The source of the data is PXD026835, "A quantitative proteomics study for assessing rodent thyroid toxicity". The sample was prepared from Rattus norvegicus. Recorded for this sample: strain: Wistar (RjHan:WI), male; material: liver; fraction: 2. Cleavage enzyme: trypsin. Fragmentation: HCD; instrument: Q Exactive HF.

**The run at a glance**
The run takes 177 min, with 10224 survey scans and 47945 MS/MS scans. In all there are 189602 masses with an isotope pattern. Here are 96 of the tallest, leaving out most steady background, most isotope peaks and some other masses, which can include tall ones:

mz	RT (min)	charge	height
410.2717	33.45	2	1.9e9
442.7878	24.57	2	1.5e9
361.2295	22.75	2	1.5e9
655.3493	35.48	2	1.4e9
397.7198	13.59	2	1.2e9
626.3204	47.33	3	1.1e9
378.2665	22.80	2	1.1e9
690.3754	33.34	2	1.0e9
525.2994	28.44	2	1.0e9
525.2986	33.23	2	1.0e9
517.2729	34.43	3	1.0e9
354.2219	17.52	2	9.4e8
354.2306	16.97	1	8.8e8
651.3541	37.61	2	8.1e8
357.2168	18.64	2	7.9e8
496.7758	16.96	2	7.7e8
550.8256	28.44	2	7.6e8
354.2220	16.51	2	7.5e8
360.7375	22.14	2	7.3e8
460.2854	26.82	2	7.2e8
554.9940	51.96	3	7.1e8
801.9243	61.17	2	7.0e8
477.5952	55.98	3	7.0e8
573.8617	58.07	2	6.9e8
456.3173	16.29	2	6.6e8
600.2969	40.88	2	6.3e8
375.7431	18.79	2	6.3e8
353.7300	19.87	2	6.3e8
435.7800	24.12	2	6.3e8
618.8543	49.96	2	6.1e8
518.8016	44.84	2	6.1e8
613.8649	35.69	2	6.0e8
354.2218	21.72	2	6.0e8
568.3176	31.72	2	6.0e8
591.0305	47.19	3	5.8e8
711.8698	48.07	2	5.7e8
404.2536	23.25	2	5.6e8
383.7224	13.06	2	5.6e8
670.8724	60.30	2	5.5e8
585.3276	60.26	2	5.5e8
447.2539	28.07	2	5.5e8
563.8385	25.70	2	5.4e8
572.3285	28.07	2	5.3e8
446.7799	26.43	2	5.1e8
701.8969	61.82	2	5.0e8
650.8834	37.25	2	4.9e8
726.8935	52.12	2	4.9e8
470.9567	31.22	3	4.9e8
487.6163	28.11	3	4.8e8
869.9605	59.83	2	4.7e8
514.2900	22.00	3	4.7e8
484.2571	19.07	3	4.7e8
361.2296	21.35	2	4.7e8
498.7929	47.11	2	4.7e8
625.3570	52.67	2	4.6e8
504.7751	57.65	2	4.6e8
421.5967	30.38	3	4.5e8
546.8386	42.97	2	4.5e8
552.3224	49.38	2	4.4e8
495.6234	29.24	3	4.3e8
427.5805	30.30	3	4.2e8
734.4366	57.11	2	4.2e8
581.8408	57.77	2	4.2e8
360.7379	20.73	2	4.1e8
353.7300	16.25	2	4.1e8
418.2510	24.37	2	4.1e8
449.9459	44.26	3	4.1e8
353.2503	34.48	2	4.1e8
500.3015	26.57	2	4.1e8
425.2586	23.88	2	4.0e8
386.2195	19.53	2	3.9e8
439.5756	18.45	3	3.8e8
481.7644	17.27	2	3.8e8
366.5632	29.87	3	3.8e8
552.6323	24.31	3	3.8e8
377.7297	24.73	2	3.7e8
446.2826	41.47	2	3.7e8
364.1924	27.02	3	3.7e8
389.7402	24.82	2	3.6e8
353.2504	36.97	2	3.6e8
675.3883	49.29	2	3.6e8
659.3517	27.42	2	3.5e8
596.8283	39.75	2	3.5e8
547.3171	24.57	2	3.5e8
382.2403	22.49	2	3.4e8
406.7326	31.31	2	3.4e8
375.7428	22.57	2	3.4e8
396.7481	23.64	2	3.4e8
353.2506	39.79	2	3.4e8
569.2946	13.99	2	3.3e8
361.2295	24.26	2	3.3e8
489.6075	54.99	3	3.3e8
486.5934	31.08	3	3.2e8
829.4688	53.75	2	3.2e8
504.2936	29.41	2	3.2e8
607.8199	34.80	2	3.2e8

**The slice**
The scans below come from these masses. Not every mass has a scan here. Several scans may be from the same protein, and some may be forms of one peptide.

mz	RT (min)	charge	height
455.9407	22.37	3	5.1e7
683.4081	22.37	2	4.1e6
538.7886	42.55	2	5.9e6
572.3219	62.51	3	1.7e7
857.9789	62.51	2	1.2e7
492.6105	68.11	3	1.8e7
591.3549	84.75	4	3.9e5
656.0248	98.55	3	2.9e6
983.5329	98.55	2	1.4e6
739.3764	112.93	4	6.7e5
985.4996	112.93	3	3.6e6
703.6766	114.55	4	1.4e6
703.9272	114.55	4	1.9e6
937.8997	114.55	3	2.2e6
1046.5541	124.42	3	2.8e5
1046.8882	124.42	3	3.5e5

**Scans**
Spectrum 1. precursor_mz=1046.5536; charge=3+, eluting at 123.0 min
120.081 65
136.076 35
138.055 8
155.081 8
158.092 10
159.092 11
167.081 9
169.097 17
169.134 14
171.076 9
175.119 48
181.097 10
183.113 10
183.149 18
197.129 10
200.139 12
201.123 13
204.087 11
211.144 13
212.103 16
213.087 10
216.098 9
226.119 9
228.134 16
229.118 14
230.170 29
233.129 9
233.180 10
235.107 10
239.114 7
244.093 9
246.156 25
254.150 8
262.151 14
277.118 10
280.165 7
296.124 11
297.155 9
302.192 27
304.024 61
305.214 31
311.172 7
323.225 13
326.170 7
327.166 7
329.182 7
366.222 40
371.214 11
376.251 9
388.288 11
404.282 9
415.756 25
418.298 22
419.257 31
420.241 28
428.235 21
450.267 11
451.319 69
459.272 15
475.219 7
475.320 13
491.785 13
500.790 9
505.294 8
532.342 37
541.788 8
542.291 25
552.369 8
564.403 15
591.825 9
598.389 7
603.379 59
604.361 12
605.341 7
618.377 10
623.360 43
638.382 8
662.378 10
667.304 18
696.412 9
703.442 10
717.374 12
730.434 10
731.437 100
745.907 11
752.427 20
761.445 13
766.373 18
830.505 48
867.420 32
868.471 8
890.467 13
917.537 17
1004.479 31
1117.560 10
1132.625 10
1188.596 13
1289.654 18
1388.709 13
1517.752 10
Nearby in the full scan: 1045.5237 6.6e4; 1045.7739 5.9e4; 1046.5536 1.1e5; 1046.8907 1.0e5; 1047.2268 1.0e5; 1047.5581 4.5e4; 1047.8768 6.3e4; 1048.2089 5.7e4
ID: [+304.2071]-NLAQVSTNLLDFEVTALHTVYEEAR
Confidence in the match: 99%
Source protein: Formimidoyltransferase-cyclodeaminase (Ftcd, O88618)
Peak labels: 120.081 immonium F, 136.076 immonium Y, 158.092 y1-NH3, 175.119 y1, 246.156 y2, 305.214 cleaved tag, 311.172 internal TNL-H2O, 329.182 internal TNL, 419.257 b1, 532.342 b2, 603.379 b3, 667.304 y5, 703.442 a4, 731.437 b4, 766.373 y6, 830.505 b5, 867.420 y7, 917.537 b6, 1004.479 y8, 1117.560 y9, 1132.625 b8, 1188.596 y10, 1289.654 y11, 1388.709 y12, 1517.752 y13

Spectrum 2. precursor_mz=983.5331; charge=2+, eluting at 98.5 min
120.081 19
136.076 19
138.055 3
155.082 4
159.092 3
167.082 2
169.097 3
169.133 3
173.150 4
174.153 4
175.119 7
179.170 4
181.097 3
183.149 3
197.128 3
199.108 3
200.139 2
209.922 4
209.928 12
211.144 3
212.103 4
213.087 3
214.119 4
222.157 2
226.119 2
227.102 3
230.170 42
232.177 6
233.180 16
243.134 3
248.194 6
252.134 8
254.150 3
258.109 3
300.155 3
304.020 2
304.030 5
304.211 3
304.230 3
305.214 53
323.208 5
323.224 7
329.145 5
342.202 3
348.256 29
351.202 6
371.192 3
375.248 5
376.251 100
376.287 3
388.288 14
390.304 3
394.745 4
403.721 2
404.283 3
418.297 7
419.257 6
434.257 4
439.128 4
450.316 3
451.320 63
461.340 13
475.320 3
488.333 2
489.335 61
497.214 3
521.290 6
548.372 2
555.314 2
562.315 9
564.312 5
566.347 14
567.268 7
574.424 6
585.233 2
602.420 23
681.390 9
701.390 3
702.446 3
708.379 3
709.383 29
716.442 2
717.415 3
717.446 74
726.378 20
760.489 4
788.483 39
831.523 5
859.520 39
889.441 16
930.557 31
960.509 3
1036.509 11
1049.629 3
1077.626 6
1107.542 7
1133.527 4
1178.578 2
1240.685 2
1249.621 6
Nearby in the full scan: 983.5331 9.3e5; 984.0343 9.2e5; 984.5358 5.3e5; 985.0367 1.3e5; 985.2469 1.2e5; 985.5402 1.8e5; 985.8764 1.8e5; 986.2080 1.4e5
ID: [+304.2071]-ALLDAAAFYC[+57.0215]DK[+304.2071]
Confidence in the match: 99%
Source protein: Formimidoyltransferase-cyclodeaminase (Ftcd, O88618)
Peak labels: 120.081 immonium F, 136.076 immonium Y, 214.119 internal AAA, 258.109 internal DAA, 300.155 internal LDA, 305.214 cleaved tag, 329.145 internal DAAA, 342.202 internal LLD, 348.256 a1, 371.192 internal LDAA, 376.251 b1, 439.128 internal YC[+57.0215]D, 451.320 y1, 461.340 a2, 489.335 b2, 566.347 y2, 574.424 a3, 602.420 b3, 717.446 b4, 726.378 y3, 760.489 a5, 788.483 b5, 831.523 a6, 859.520 b6, 889.441 y4, 930.557 b7, 1036.509 y5, 1049.629 a8, 1077.626 b8, 1107.542 y6, 1178.578 y7, 1240.685 b9, 1249.621 y8

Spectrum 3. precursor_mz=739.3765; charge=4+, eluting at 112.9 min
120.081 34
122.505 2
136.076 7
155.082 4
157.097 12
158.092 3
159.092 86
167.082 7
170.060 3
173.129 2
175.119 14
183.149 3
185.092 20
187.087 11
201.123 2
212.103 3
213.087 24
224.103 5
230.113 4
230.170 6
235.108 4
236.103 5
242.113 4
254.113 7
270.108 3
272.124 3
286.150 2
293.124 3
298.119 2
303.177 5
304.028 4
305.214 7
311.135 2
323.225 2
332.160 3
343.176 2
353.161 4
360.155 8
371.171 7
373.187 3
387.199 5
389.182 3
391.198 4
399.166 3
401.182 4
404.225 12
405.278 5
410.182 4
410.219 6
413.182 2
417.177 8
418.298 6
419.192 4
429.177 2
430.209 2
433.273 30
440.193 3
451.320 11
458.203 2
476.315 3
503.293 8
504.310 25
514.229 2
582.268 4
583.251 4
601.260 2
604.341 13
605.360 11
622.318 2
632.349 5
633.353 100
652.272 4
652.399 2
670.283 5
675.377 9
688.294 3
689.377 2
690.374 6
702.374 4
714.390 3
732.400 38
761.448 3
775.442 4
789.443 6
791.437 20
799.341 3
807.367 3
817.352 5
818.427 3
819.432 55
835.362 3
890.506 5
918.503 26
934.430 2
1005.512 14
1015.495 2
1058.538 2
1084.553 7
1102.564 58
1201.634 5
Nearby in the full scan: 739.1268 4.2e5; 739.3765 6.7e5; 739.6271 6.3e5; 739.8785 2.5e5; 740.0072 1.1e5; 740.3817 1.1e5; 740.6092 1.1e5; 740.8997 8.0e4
ID: [+304.2071]-QAEWVPDFGPSSFVPSWGATVTGAR as its M+1 isotope
Confidence in the match: 99%
Source protein: Formimidoyltransferase-cyclodeaminase (Ftcd, O88618)
Peak labels: 120.081 immonium F, 155.082 internal GP, 157.097 internal PS-CO, 158.092 y1-NH3, 159.092 immonium W, 167.082 internal PS-H2O, 173.129 internal TV-CO, 175.119 y1, 185.092 internal PS, 201.123 internal TV, 212.103 internal GAT-H2O, 213.087 internal PD, 224.103 internal GPS-H2O, 230.113 internal GAT, 235.108 internal SF, 242.113 internal GPS, 254.113 internal PSS-H2O, 272.124 internal PSS, 286.150 y3-NH3, 303.177 y3, 305.214 cleaved tag, 353.161 internal PSW-H2O, 360.155 internal PDF, 371.171 internal PSW, 387.199 y4-NH3, 389.182 internal FGPS, 404.225 y4, 405.278 a1, 417.177 internal PDFG, 419.192 internal PSSF, 433.273 b1, 476.315 a2, 503.293 y5, 504.310 b2, 514.229 internal PDFGP, 601.260 internal PDFGPS, 604.341 y6, 605.360 a3, 633.353 b3, 675.377 y7, 714.390 y8-H2O, 732.400 y8, 791.437 a4, 819.432 b4, 890.506 a5, 918.503 b5, 1005.512 y10, 1084.553 y11-H2O, 1102.564 y11, 1201.634 y12

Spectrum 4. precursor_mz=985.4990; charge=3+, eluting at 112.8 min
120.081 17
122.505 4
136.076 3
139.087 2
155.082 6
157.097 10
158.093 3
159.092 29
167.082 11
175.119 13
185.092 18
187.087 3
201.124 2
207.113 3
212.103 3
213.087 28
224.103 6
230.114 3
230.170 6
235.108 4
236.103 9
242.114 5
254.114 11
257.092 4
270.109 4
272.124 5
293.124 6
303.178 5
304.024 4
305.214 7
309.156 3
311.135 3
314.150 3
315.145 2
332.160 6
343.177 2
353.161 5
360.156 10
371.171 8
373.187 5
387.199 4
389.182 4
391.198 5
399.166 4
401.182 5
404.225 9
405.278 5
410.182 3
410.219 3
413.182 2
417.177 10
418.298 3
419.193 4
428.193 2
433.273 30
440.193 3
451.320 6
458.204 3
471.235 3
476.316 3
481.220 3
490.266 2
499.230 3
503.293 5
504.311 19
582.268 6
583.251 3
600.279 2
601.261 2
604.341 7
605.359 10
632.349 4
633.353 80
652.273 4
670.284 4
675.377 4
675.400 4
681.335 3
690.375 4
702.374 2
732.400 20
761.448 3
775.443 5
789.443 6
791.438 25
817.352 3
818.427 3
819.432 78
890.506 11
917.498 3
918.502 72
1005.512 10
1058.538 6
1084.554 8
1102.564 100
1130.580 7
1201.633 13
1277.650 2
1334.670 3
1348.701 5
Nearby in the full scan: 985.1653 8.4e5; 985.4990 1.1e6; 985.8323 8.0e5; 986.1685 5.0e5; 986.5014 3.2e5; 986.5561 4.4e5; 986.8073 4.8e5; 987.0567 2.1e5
ID: [+304.2071]-QAEWVPDFGPSSFVPSWGATVTGAR as its M+1 isotope
Confidence in the match: 99%
Source protein: Formimidoyltransferase-cyclodeaminase (Ftcd, O88618)
Peak labels: 120.081 immonium F, 155.082 internal GP, 157.097 internal PS-CO, 158.093 y1-NH3, 159.092 immonium W, 167.082 internal PS-H2O, 175.119 y1, 185.092 internal PS, 201.124 internal TV, 207.113 internal SF-CO, 212.103 internal GAT-H2O, 213.087 internal PD, 224.103 internal GPS-H2O, 230.114 internal GAT, 235.108 internal SF, 242.114 internal GPS, 254.114 internal PSS-H2O, 272.124 internal PSS, 303.178 y3, 305.214 cleaved tag, 315.145 internal WGA, 353.161 internal PSW-H2O, 360.156 internal PDF, 371.171 internal PSW, 387.199 y4-NH3, 389.182 internal FGPS, 404.225 y4, 405.278 a1, 417.177 internal PDFG, 419.193 internal PSSF, 428.193 internal PSWG, 433.273 b1, 476.316 a2, 499.230 internal PSWGA, 503.293 y5, 504.311 b2, 600.279 internal PSWGAT, 601.261 internal PDFGPS, 604.341 y6, 605.359 a3, 633.353 b3, 675.377 y7, 732.400 y8, 791.438 a4, 819.432 b4, 890.506 a5, 918.502 b5, 1005.512 y10, 1084.554 y11-H2O, 1102.564 y11, 1130.580 b7, 1201.633 y12, 1277.650 b8, 1334.670 b9, 1348.701 y13

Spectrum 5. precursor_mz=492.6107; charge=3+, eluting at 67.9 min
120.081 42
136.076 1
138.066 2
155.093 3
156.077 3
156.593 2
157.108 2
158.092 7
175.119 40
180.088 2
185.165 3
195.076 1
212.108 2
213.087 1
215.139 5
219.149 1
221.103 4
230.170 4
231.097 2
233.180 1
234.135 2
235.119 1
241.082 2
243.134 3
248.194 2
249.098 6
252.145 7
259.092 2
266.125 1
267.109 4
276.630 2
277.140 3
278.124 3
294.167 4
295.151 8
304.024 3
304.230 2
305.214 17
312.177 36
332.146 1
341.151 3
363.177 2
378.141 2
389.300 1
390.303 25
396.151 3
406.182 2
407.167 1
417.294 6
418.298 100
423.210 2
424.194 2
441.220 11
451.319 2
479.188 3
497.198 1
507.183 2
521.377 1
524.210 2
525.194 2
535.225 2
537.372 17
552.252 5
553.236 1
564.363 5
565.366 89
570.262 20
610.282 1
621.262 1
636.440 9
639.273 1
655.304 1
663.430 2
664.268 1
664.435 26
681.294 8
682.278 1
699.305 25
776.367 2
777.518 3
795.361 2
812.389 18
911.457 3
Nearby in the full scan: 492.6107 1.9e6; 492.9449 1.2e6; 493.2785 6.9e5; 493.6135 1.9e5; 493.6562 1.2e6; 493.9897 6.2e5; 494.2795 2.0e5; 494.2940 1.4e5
ID: [+304.2071]-LFVLEEEHR
Confidence in the match: 99%
Source protein: Formimidoyltransferase-cyclodeaminase (Ftcd, O88618)
Peak labels: 120.081 immonium F, 156.593 y2++, 157.108 y1-H2O, 158.092 y1-NH3, 175.119 y1, 212.108 y3-H2O++, 215.139 internal LE-CO, 231.097 internal EE-CO, 241.082 internal EE-H2O, 243.134 internal LE, 249.098 internal EH-H2O, 259.092 internal EE, 267.109 internal EH, 276.630 y4-H2O++, 294.167 y2-H2O, 295.151 y2-NH3, 305.214 cleaved tag, 312.177 y2, 341.151 y5-H2O++, 378.141 internal EEH-H2O, 390.303 a1, 396.151 internal EEH, 418.298 b1, 423.210 y3-H2O, 424.194 y3-NH3, 441.220 y3, 525.194 internal EEEH, 537.372 a2, 552.252 y4-H2O, 553.236 y4-NH3, 565.366 b2, 570.262 y4, 636.440 a3, 664.435 b3, 681.294 y5-H2O, 682.278 y5-NH3, 699.305 y5, 777.518 b4, 795.361 y6-NH3, 812.389 y6, 911.457 y7

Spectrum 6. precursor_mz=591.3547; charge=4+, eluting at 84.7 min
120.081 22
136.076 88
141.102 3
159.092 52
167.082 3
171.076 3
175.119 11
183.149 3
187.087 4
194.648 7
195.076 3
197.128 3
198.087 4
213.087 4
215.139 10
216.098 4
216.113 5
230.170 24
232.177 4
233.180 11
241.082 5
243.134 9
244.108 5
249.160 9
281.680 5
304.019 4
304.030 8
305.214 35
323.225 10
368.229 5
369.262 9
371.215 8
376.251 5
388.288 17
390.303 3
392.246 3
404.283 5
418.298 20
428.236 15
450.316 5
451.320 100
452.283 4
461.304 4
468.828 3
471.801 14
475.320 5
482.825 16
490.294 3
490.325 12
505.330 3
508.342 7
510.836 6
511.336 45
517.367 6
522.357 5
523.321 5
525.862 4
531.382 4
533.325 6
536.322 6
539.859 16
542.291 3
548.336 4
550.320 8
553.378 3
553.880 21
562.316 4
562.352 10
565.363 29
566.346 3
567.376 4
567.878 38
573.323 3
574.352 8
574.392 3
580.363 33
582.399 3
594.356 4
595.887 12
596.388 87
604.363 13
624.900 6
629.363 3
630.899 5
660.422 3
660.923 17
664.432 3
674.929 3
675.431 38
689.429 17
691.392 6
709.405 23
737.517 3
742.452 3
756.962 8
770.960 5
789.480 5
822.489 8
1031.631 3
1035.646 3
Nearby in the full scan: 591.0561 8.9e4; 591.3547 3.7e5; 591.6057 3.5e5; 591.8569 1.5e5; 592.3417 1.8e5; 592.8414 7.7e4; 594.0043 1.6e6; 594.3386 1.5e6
ID: [+304.2071]-K[+304.2071]VQGIGWYLEEK[+304.2071]
Confidence in the match: 99%
Source protein: Formimidoyltransferase-cyclodeaminase (Ftcd, O88618)
Peak labels: 136.076 immonium Y, 159.092 immonium W, 215.139 internal LE-CO, 216.113 internal GW-CO, 243.134 internal LE, 244.108 internal GW, 281.680 y2-H2O++, 305.214 cleaved tag, 369.262 b1++, 451.320 y1, 482.825 b3++, 511.336 b4++, 562.352 y2-H2O, 567.878 b5++, 580.363 y2, 596.388 b6++, 689.429 b7++, 691.392 y3-H2O, 709.405 y3, 737.517 b1, 770.960 b8++, 822.489 y4

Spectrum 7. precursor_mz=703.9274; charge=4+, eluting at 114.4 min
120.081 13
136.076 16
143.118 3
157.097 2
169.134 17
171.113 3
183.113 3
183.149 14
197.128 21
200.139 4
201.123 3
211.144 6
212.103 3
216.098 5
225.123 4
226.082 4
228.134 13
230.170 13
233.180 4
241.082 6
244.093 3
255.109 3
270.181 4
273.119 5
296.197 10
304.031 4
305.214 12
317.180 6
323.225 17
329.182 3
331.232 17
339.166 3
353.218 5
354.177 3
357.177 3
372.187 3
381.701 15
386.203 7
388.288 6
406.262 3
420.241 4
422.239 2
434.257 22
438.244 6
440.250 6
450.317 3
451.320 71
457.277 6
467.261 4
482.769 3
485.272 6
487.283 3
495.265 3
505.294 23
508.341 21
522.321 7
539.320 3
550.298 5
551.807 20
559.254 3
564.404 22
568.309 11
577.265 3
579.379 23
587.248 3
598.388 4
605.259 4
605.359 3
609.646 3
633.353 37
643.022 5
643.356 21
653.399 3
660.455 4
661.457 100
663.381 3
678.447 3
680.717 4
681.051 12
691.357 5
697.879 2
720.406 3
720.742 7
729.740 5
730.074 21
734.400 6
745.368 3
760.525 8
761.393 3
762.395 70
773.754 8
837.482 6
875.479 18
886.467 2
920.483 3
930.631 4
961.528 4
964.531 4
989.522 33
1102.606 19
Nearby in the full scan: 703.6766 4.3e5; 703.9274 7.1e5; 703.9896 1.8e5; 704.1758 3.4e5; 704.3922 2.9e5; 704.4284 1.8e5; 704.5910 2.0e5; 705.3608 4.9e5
ID: [+304.2071]-EAQELNLPVVGSQLVGLVPLK[+304.2071] as its M+1 isotope
Confidence in the match: 99%
Source protein: Formimidoyltransferase-cyclodeaminase (Ftcd, O88618)
Peak labels: 143.118 internal GL-CO, 157.097 internal VG, 169.134 internal PV-CO, 171.113 internal GL, 183.149 internal LP-CO, 197.128 internal PV, 200.139 internal LN-CO, 211.144 internal LP, 216.098 internal SQ, 228.134 internal LN, 255.109 internal GSQ-H2O, 270.181 internal LVG, 273.119 internal GSQ, 296.197 internal PVV, 305.214 cleaved tag, 329.182 internal SQL, 331.232 y3++, 339.166 internal ELN-H2O, 353.218 internal PVVG, 357.177 internal ELN, 372.187 internal VGSQ, 386.203 internal GSQL, 406.262 a1, 434.257 b1, 440.250 internal PVVGS, 451.320 y1, 487.283 b2-H2O, 505.294 b2, 564.404 y2, 568.309 internal PVVGSQ, 605.359 a3, 633.353 b3, 661.457 y3, 734.400 a4, 745.368 b4-NH3, 760.525 y4, 762.395 b4, 875.479 b5, 930.631 y6, 961.528 a6, 989.522 b6, 1102.606 b7

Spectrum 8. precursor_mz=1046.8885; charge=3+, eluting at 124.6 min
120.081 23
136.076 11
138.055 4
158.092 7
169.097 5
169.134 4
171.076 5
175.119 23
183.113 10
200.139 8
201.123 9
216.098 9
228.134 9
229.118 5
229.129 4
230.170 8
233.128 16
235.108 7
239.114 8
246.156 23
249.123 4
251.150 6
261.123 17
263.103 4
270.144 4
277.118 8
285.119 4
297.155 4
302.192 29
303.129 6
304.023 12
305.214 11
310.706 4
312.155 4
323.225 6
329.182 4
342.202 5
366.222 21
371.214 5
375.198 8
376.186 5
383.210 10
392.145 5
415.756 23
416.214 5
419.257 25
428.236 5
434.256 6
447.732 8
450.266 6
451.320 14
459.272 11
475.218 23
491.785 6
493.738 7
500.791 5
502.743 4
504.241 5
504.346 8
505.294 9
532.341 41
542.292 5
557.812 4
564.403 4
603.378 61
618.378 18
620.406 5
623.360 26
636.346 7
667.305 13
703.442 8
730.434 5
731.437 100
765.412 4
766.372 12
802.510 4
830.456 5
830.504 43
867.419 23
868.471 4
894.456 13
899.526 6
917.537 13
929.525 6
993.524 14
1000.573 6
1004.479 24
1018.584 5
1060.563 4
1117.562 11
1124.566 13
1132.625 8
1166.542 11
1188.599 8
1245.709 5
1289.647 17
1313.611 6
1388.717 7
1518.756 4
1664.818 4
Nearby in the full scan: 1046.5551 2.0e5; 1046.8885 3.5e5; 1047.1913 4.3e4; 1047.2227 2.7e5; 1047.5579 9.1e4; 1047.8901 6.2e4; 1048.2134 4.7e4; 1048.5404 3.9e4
ID: [+304.2071]-NLAQVSTNLLDFEVTALHTVYEEAR as its M+1 isotope
Confidence in the match: 99%
Source protein: Formimidoyltransferase-cyclodeaminase (Ftcd, O88618)
Peak labels: 120.081 immonium F, 136.076 immonium Y, 158.092 y1-NH3, 175.119 y1, 183.113 internal VT-H2O, 200.139 internal QV-CO, 201.123 internal VT, 216.098 internal TN, 228.134 internal QV, 229.118 internal LD, 229.129 y2-NH3, 235.108 internal DF-CO, 239.114 internal HT, 246.156 y2, 249.123 internal FE-CO, 251.150 internal LH, 263.103 internal DF, 277.118 internal FE, 285.119 internal STN-H2O, 303.129 internal STN, 305.214 cleaved tag, 329.182 internal TNL, 342.202 internal LLD, 375.198 y3, 376.186 internal LDF, 392.145 internal DFE, 416.214 internal QVST, 419.257 b1, 493.738 y8-H2O++, 502.743 y8++, 504.241 y4, 504.346 a2, 532.341 b2, 603.378 b3, 667.305 y5, 703.442 a4, 731.437 b4, 766.372 y6, 802.510 a5, 830.504 b5, 867.419 y7, 899.526 b6-H2O, 917.537 b6, 1000.573 b7-H2O, 1004.479 y8, 1018.584 b7, 1117.562 y9, 1132.625 b8, 1188.599 y10, 1245.709 b9, 1289.647 y11, 1388.717 y12, 1664.818 y14

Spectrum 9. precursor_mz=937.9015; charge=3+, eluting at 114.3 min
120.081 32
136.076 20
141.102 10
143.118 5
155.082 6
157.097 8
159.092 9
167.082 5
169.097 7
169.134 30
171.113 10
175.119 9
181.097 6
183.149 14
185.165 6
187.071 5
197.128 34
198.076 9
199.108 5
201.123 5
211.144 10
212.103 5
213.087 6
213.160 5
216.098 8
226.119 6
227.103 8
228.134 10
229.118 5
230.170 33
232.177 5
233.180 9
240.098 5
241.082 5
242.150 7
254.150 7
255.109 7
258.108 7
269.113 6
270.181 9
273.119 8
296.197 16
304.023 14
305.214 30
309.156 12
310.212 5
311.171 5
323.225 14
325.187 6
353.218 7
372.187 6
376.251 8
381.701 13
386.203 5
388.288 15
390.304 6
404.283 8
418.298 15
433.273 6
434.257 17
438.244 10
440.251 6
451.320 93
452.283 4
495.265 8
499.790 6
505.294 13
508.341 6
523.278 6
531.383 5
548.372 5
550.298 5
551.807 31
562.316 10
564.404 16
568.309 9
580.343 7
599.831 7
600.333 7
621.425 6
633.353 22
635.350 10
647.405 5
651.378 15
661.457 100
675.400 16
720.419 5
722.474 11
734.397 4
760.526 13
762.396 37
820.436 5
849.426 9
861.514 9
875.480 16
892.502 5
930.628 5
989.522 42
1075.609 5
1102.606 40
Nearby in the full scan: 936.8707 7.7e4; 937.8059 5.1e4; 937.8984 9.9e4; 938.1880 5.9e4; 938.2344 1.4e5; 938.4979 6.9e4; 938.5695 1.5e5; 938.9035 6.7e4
ID: [+304.2071]-EAQELNLPVVGSQLVGLVPLK[+304.2071]
Confidence in the match: 99%
Source protein: Formimidoyltransferase-cyclodeaminase (Ftcd, O88618)
Peak labels: 255.109 internal GSQ-H2O, 270.181 internal LVG, 273.119 internal GSQ, 296.197 internal PVV, 305.214 cleaved tag, 310.212 internal LPV, 325.187 internal NLP, 353.218 internal PVVG, 372.187 internal VGSQ, 386.203 internal GSQL, 434.257 b1, 440.251 internal PVVGS, 451.320 y1, 505.294 b2, 564.404 y2, 568.309 internal PVVGSQ, 633.353 b3, 661.457 y3, 734.397 a4, 760.526 y4, 762.396 b4, 875.480 b5, 930.628 y6, 989.522 b6, 1102.606 b7

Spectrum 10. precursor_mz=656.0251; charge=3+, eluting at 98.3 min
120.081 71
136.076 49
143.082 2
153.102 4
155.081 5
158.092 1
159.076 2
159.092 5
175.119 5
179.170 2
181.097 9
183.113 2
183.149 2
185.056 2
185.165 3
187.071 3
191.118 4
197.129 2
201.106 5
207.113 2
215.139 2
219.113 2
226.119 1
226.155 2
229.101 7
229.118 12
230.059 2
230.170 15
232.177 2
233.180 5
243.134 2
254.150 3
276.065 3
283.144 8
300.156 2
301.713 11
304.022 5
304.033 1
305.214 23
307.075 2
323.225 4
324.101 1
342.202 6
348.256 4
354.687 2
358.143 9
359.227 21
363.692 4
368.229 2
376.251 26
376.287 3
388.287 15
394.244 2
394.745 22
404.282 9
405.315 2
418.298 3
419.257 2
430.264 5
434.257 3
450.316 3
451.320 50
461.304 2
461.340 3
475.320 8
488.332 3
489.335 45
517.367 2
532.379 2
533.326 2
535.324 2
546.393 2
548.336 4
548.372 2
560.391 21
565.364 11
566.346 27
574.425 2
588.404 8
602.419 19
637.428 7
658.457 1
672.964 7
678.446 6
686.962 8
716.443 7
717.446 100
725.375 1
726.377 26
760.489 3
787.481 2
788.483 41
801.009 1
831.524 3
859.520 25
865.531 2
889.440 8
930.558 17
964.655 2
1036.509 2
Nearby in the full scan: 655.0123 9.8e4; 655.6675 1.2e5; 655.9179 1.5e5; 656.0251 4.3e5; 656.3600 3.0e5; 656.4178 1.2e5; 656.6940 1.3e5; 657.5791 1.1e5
Same neutral mass as scan 2, in a different charge state and at about the same time. The peaks in common include scan 2's b5, b6, b7, y1, y2, y3, y4 and y5.
ID: [+304.2071]-ALLDAAAFYC[+57.0215]DK[+304.2071]
Confidence in the match: 99%
Source protein: Formimidoyltransferase-cyclodeaminase (Ftcd, O88618)
Peak labels: 120.081 immonium F, 136.076 immonium Y, 143.082 internal AA, 159.076 internal DA-CO, 187.071 internal DA, 191.118 internal AF-CO, 219.113 internal AF, 229.118 internal LD, 276.065 internal C[+57.0215]D, 300.156 internal LDA, 305.214 cleaved tag, 324.101 internal YC[+57.0215], 342.202 internal LLD, 348.256 a1, 354.687 y3-H2O++, 363.692 y3++, 376.251 b1, 451.320 y1, 461.340 a2, 489.335 b2, 548.336 y2-H2O, 566.346 y2, 574.425 a3, 602.419 b3, 717.446 b4, 726.377 y3, 760.489 a5, 788.483 b5, 831.524 a6, 859.520 b6, 889.440 y4, 930.558 b7, 1036.509 y5

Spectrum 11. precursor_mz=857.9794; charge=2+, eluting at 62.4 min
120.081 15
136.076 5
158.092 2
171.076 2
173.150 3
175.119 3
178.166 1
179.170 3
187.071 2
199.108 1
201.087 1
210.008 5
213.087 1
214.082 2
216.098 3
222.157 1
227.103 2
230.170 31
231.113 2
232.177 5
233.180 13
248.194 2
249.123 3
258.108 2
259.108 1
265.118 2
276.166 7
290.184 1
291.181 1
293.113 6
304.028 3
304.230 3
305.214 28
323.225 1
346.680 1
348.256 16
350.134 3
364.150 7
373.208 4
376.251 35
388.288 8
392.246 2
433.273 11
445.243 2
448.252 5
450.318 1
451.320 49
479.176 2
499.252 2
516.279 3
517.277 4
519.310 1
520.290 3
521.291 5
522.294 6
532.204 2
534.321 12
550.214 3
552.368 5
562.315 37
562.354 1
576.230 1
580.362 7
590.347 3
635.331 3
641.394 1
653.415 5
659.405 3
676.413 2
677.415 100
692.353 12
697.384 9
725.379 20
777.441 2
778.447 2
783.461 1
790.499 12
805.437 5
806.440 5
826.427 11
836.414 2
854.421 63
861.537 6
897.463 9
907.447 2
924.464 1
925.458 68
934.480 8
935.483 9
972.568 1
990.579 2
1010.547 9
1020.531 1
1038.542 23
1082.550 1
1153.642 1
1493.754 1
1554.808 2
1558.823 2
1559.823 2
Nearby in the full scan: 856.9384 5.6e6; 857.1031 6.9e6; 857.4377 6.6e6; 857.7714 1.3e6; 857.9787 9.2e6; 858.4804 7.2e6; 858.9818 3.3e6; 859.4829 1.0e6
ID: [+304.2071]-AGEYEALPEK[+304.2071]
Confidence in the match: 99%
Source protein: Formimidoyltransferase-cyclodeaminase (Ftcd, O88618)
Peak labels: 136.076 immonium Y, 187.071 internal GE, 199.108 internal PE-CO, 201.087 internal EA, 227.103 internal PE, 265.118 internal EY-CO, 293.113 internal EY, 305.214 cleaved tag, 348.256 a1, 350.134 internal GEY, 364.150 internal YEA, 376.251 b1, 433.273 b2, 451.320 y1, 479.176 internal GEYE, 534.321 a3, 562.315 b3, 562.354 y2-H2O, 580.362 y2, 659.405 y3-H2O, 677.415 y3, 697.384 a4, 725.379 b4, 790.499 y4, 826.427 a5, 836.414 b5-H2O, 854.421 b5, 861.537 y5, 897.463 a6, 907.447 b6-H2O, 925.458 b6, 972.568 y6-H2O, 990.579 y6, 1010.547 a7, 1020.531 b7-H2O, 1038.542 b7, 1153.642 y7

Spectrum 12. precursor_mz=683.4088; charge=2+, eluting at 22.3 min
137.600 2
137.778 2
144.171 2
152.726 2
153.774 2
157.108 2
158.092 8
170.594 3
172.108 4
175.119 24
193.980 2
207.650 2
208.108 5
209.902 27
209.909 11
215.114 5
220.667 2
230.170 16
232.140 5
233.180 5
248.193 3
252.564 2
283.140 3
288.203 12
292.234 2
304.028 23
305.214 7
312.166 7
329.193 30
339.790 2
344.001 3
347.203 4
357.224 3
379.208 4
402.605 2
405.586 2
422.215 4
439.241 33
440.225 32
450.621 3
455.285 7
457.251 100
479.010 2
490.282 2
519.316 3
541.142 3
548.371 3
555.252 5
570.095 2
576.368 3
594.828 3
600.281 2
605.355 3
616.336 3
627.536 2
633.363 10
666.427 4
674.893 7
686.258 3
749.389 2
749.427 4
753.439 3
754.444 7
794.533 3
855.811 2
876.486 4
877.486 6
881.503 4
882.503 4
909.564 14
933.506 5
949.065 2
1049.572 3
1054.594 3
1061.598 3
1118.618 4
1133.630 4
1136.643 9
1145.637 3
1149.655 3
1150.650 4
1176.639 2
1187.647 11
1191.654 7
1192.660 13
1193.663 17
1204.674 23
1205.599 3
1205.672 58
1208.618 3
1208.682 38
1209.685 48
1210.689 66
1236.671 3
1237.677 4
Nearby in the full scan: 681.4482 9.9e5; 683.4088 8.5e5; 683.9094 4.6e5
ID: [+304.2071]-GK[+304.2071]DQPGR
Confidence in the match: 95%
Source protein: Formimidoyltransferase-cyclodeaminase (Ftcd, O88618)
Peak labels: 157.108 y1-H2O, 158.092 y1-NH3, 175.119 y1, 215.114 y2-NH3, 232.140 y2, 283.140 internal QPG, 305.214 cleaved tag, 312.166 y3-NH3, 329.193 y3, 439.241 y4-H2O, 440.225 y4-NH3, 457.251 y4, 519.316 b4++, 555.252 y5-NH3, 674.893 parent-NH3++, 794.533 b2, 909.564 b3

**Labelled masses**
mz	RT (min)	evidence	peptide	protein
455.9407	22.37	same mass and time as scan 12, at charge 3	[+304.2071]-GK[+304.2071]DQPGR	Ftcd
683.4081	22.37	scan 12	[+304.2071]-GK[+304.2071]DQPGR	Ftcd
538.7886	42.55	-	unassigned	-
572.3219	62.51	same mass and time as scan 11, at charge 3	[+304.2071]-AGEYEALPEK[+304.2071]	Ftcd
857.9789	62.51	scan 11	[+304.2071]-AGEYEALPEK[+304.2071]	Ftcd
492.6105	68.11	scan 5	[+304.2071]-LFVLEEEHR	Ftcd
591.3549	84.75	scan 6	[+304.2071]-K[+304.2071]VQGIGWYLEEK[+304.2071]	Ftcd
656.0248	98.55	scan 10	[+304.2071]-ALLDAAAFYC[+57.0215]DK[+304.2071]	Ftcd
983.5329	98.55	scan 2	[+304.2071]-ALLDAAAFYC[+57.0215]DK[+304.2071]	Ftcd
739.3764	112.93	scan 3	[+304.2071]-QAEWVPDFGPSSFVPSWGATVTGAR as its M+1 isotope	Ftcd
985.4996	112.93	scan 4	[+304.2071]-QAEWVPDFGPSSFVPSWGATVTGAR as its M+1 isotope	Ftcd
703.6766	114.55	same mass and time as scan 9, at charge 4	[+304.2071]-EAQELNLPVVGSQLVGLVPLK[+304.2071]	Ftcd
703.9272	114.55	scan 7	[+304.2071]-EAQELNLPVVGSQLVGLVPLK[+304.2071] as its M+1 isotope	Ftcd
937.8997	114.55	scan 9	[+304.2071]-EAQELNLPVVGSQLVGLVPLK[+304.2071]	Ftcd
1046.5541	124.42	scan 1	[+304.2071]-NLAQVSTNLLDFEVTALHTVYEEAR	Ftcd
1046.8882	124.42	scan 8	[+304.2071]-NLAQVSTNLLDFEVTALHTVYEEAR as its M+1 isotope	Ftcd

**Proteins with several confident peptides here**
- Scans 1, 2, 3, 4, 5, 6, 7, 8, 9, 10, 11 and 12: 8 peptides of Formimidoyltransferase-cyclodeaminase (Ftcd, O88618). These scans cover residues 143-152, 155-179, 209-215, 218-254, 256-288 and 291-299 of its 541 residues.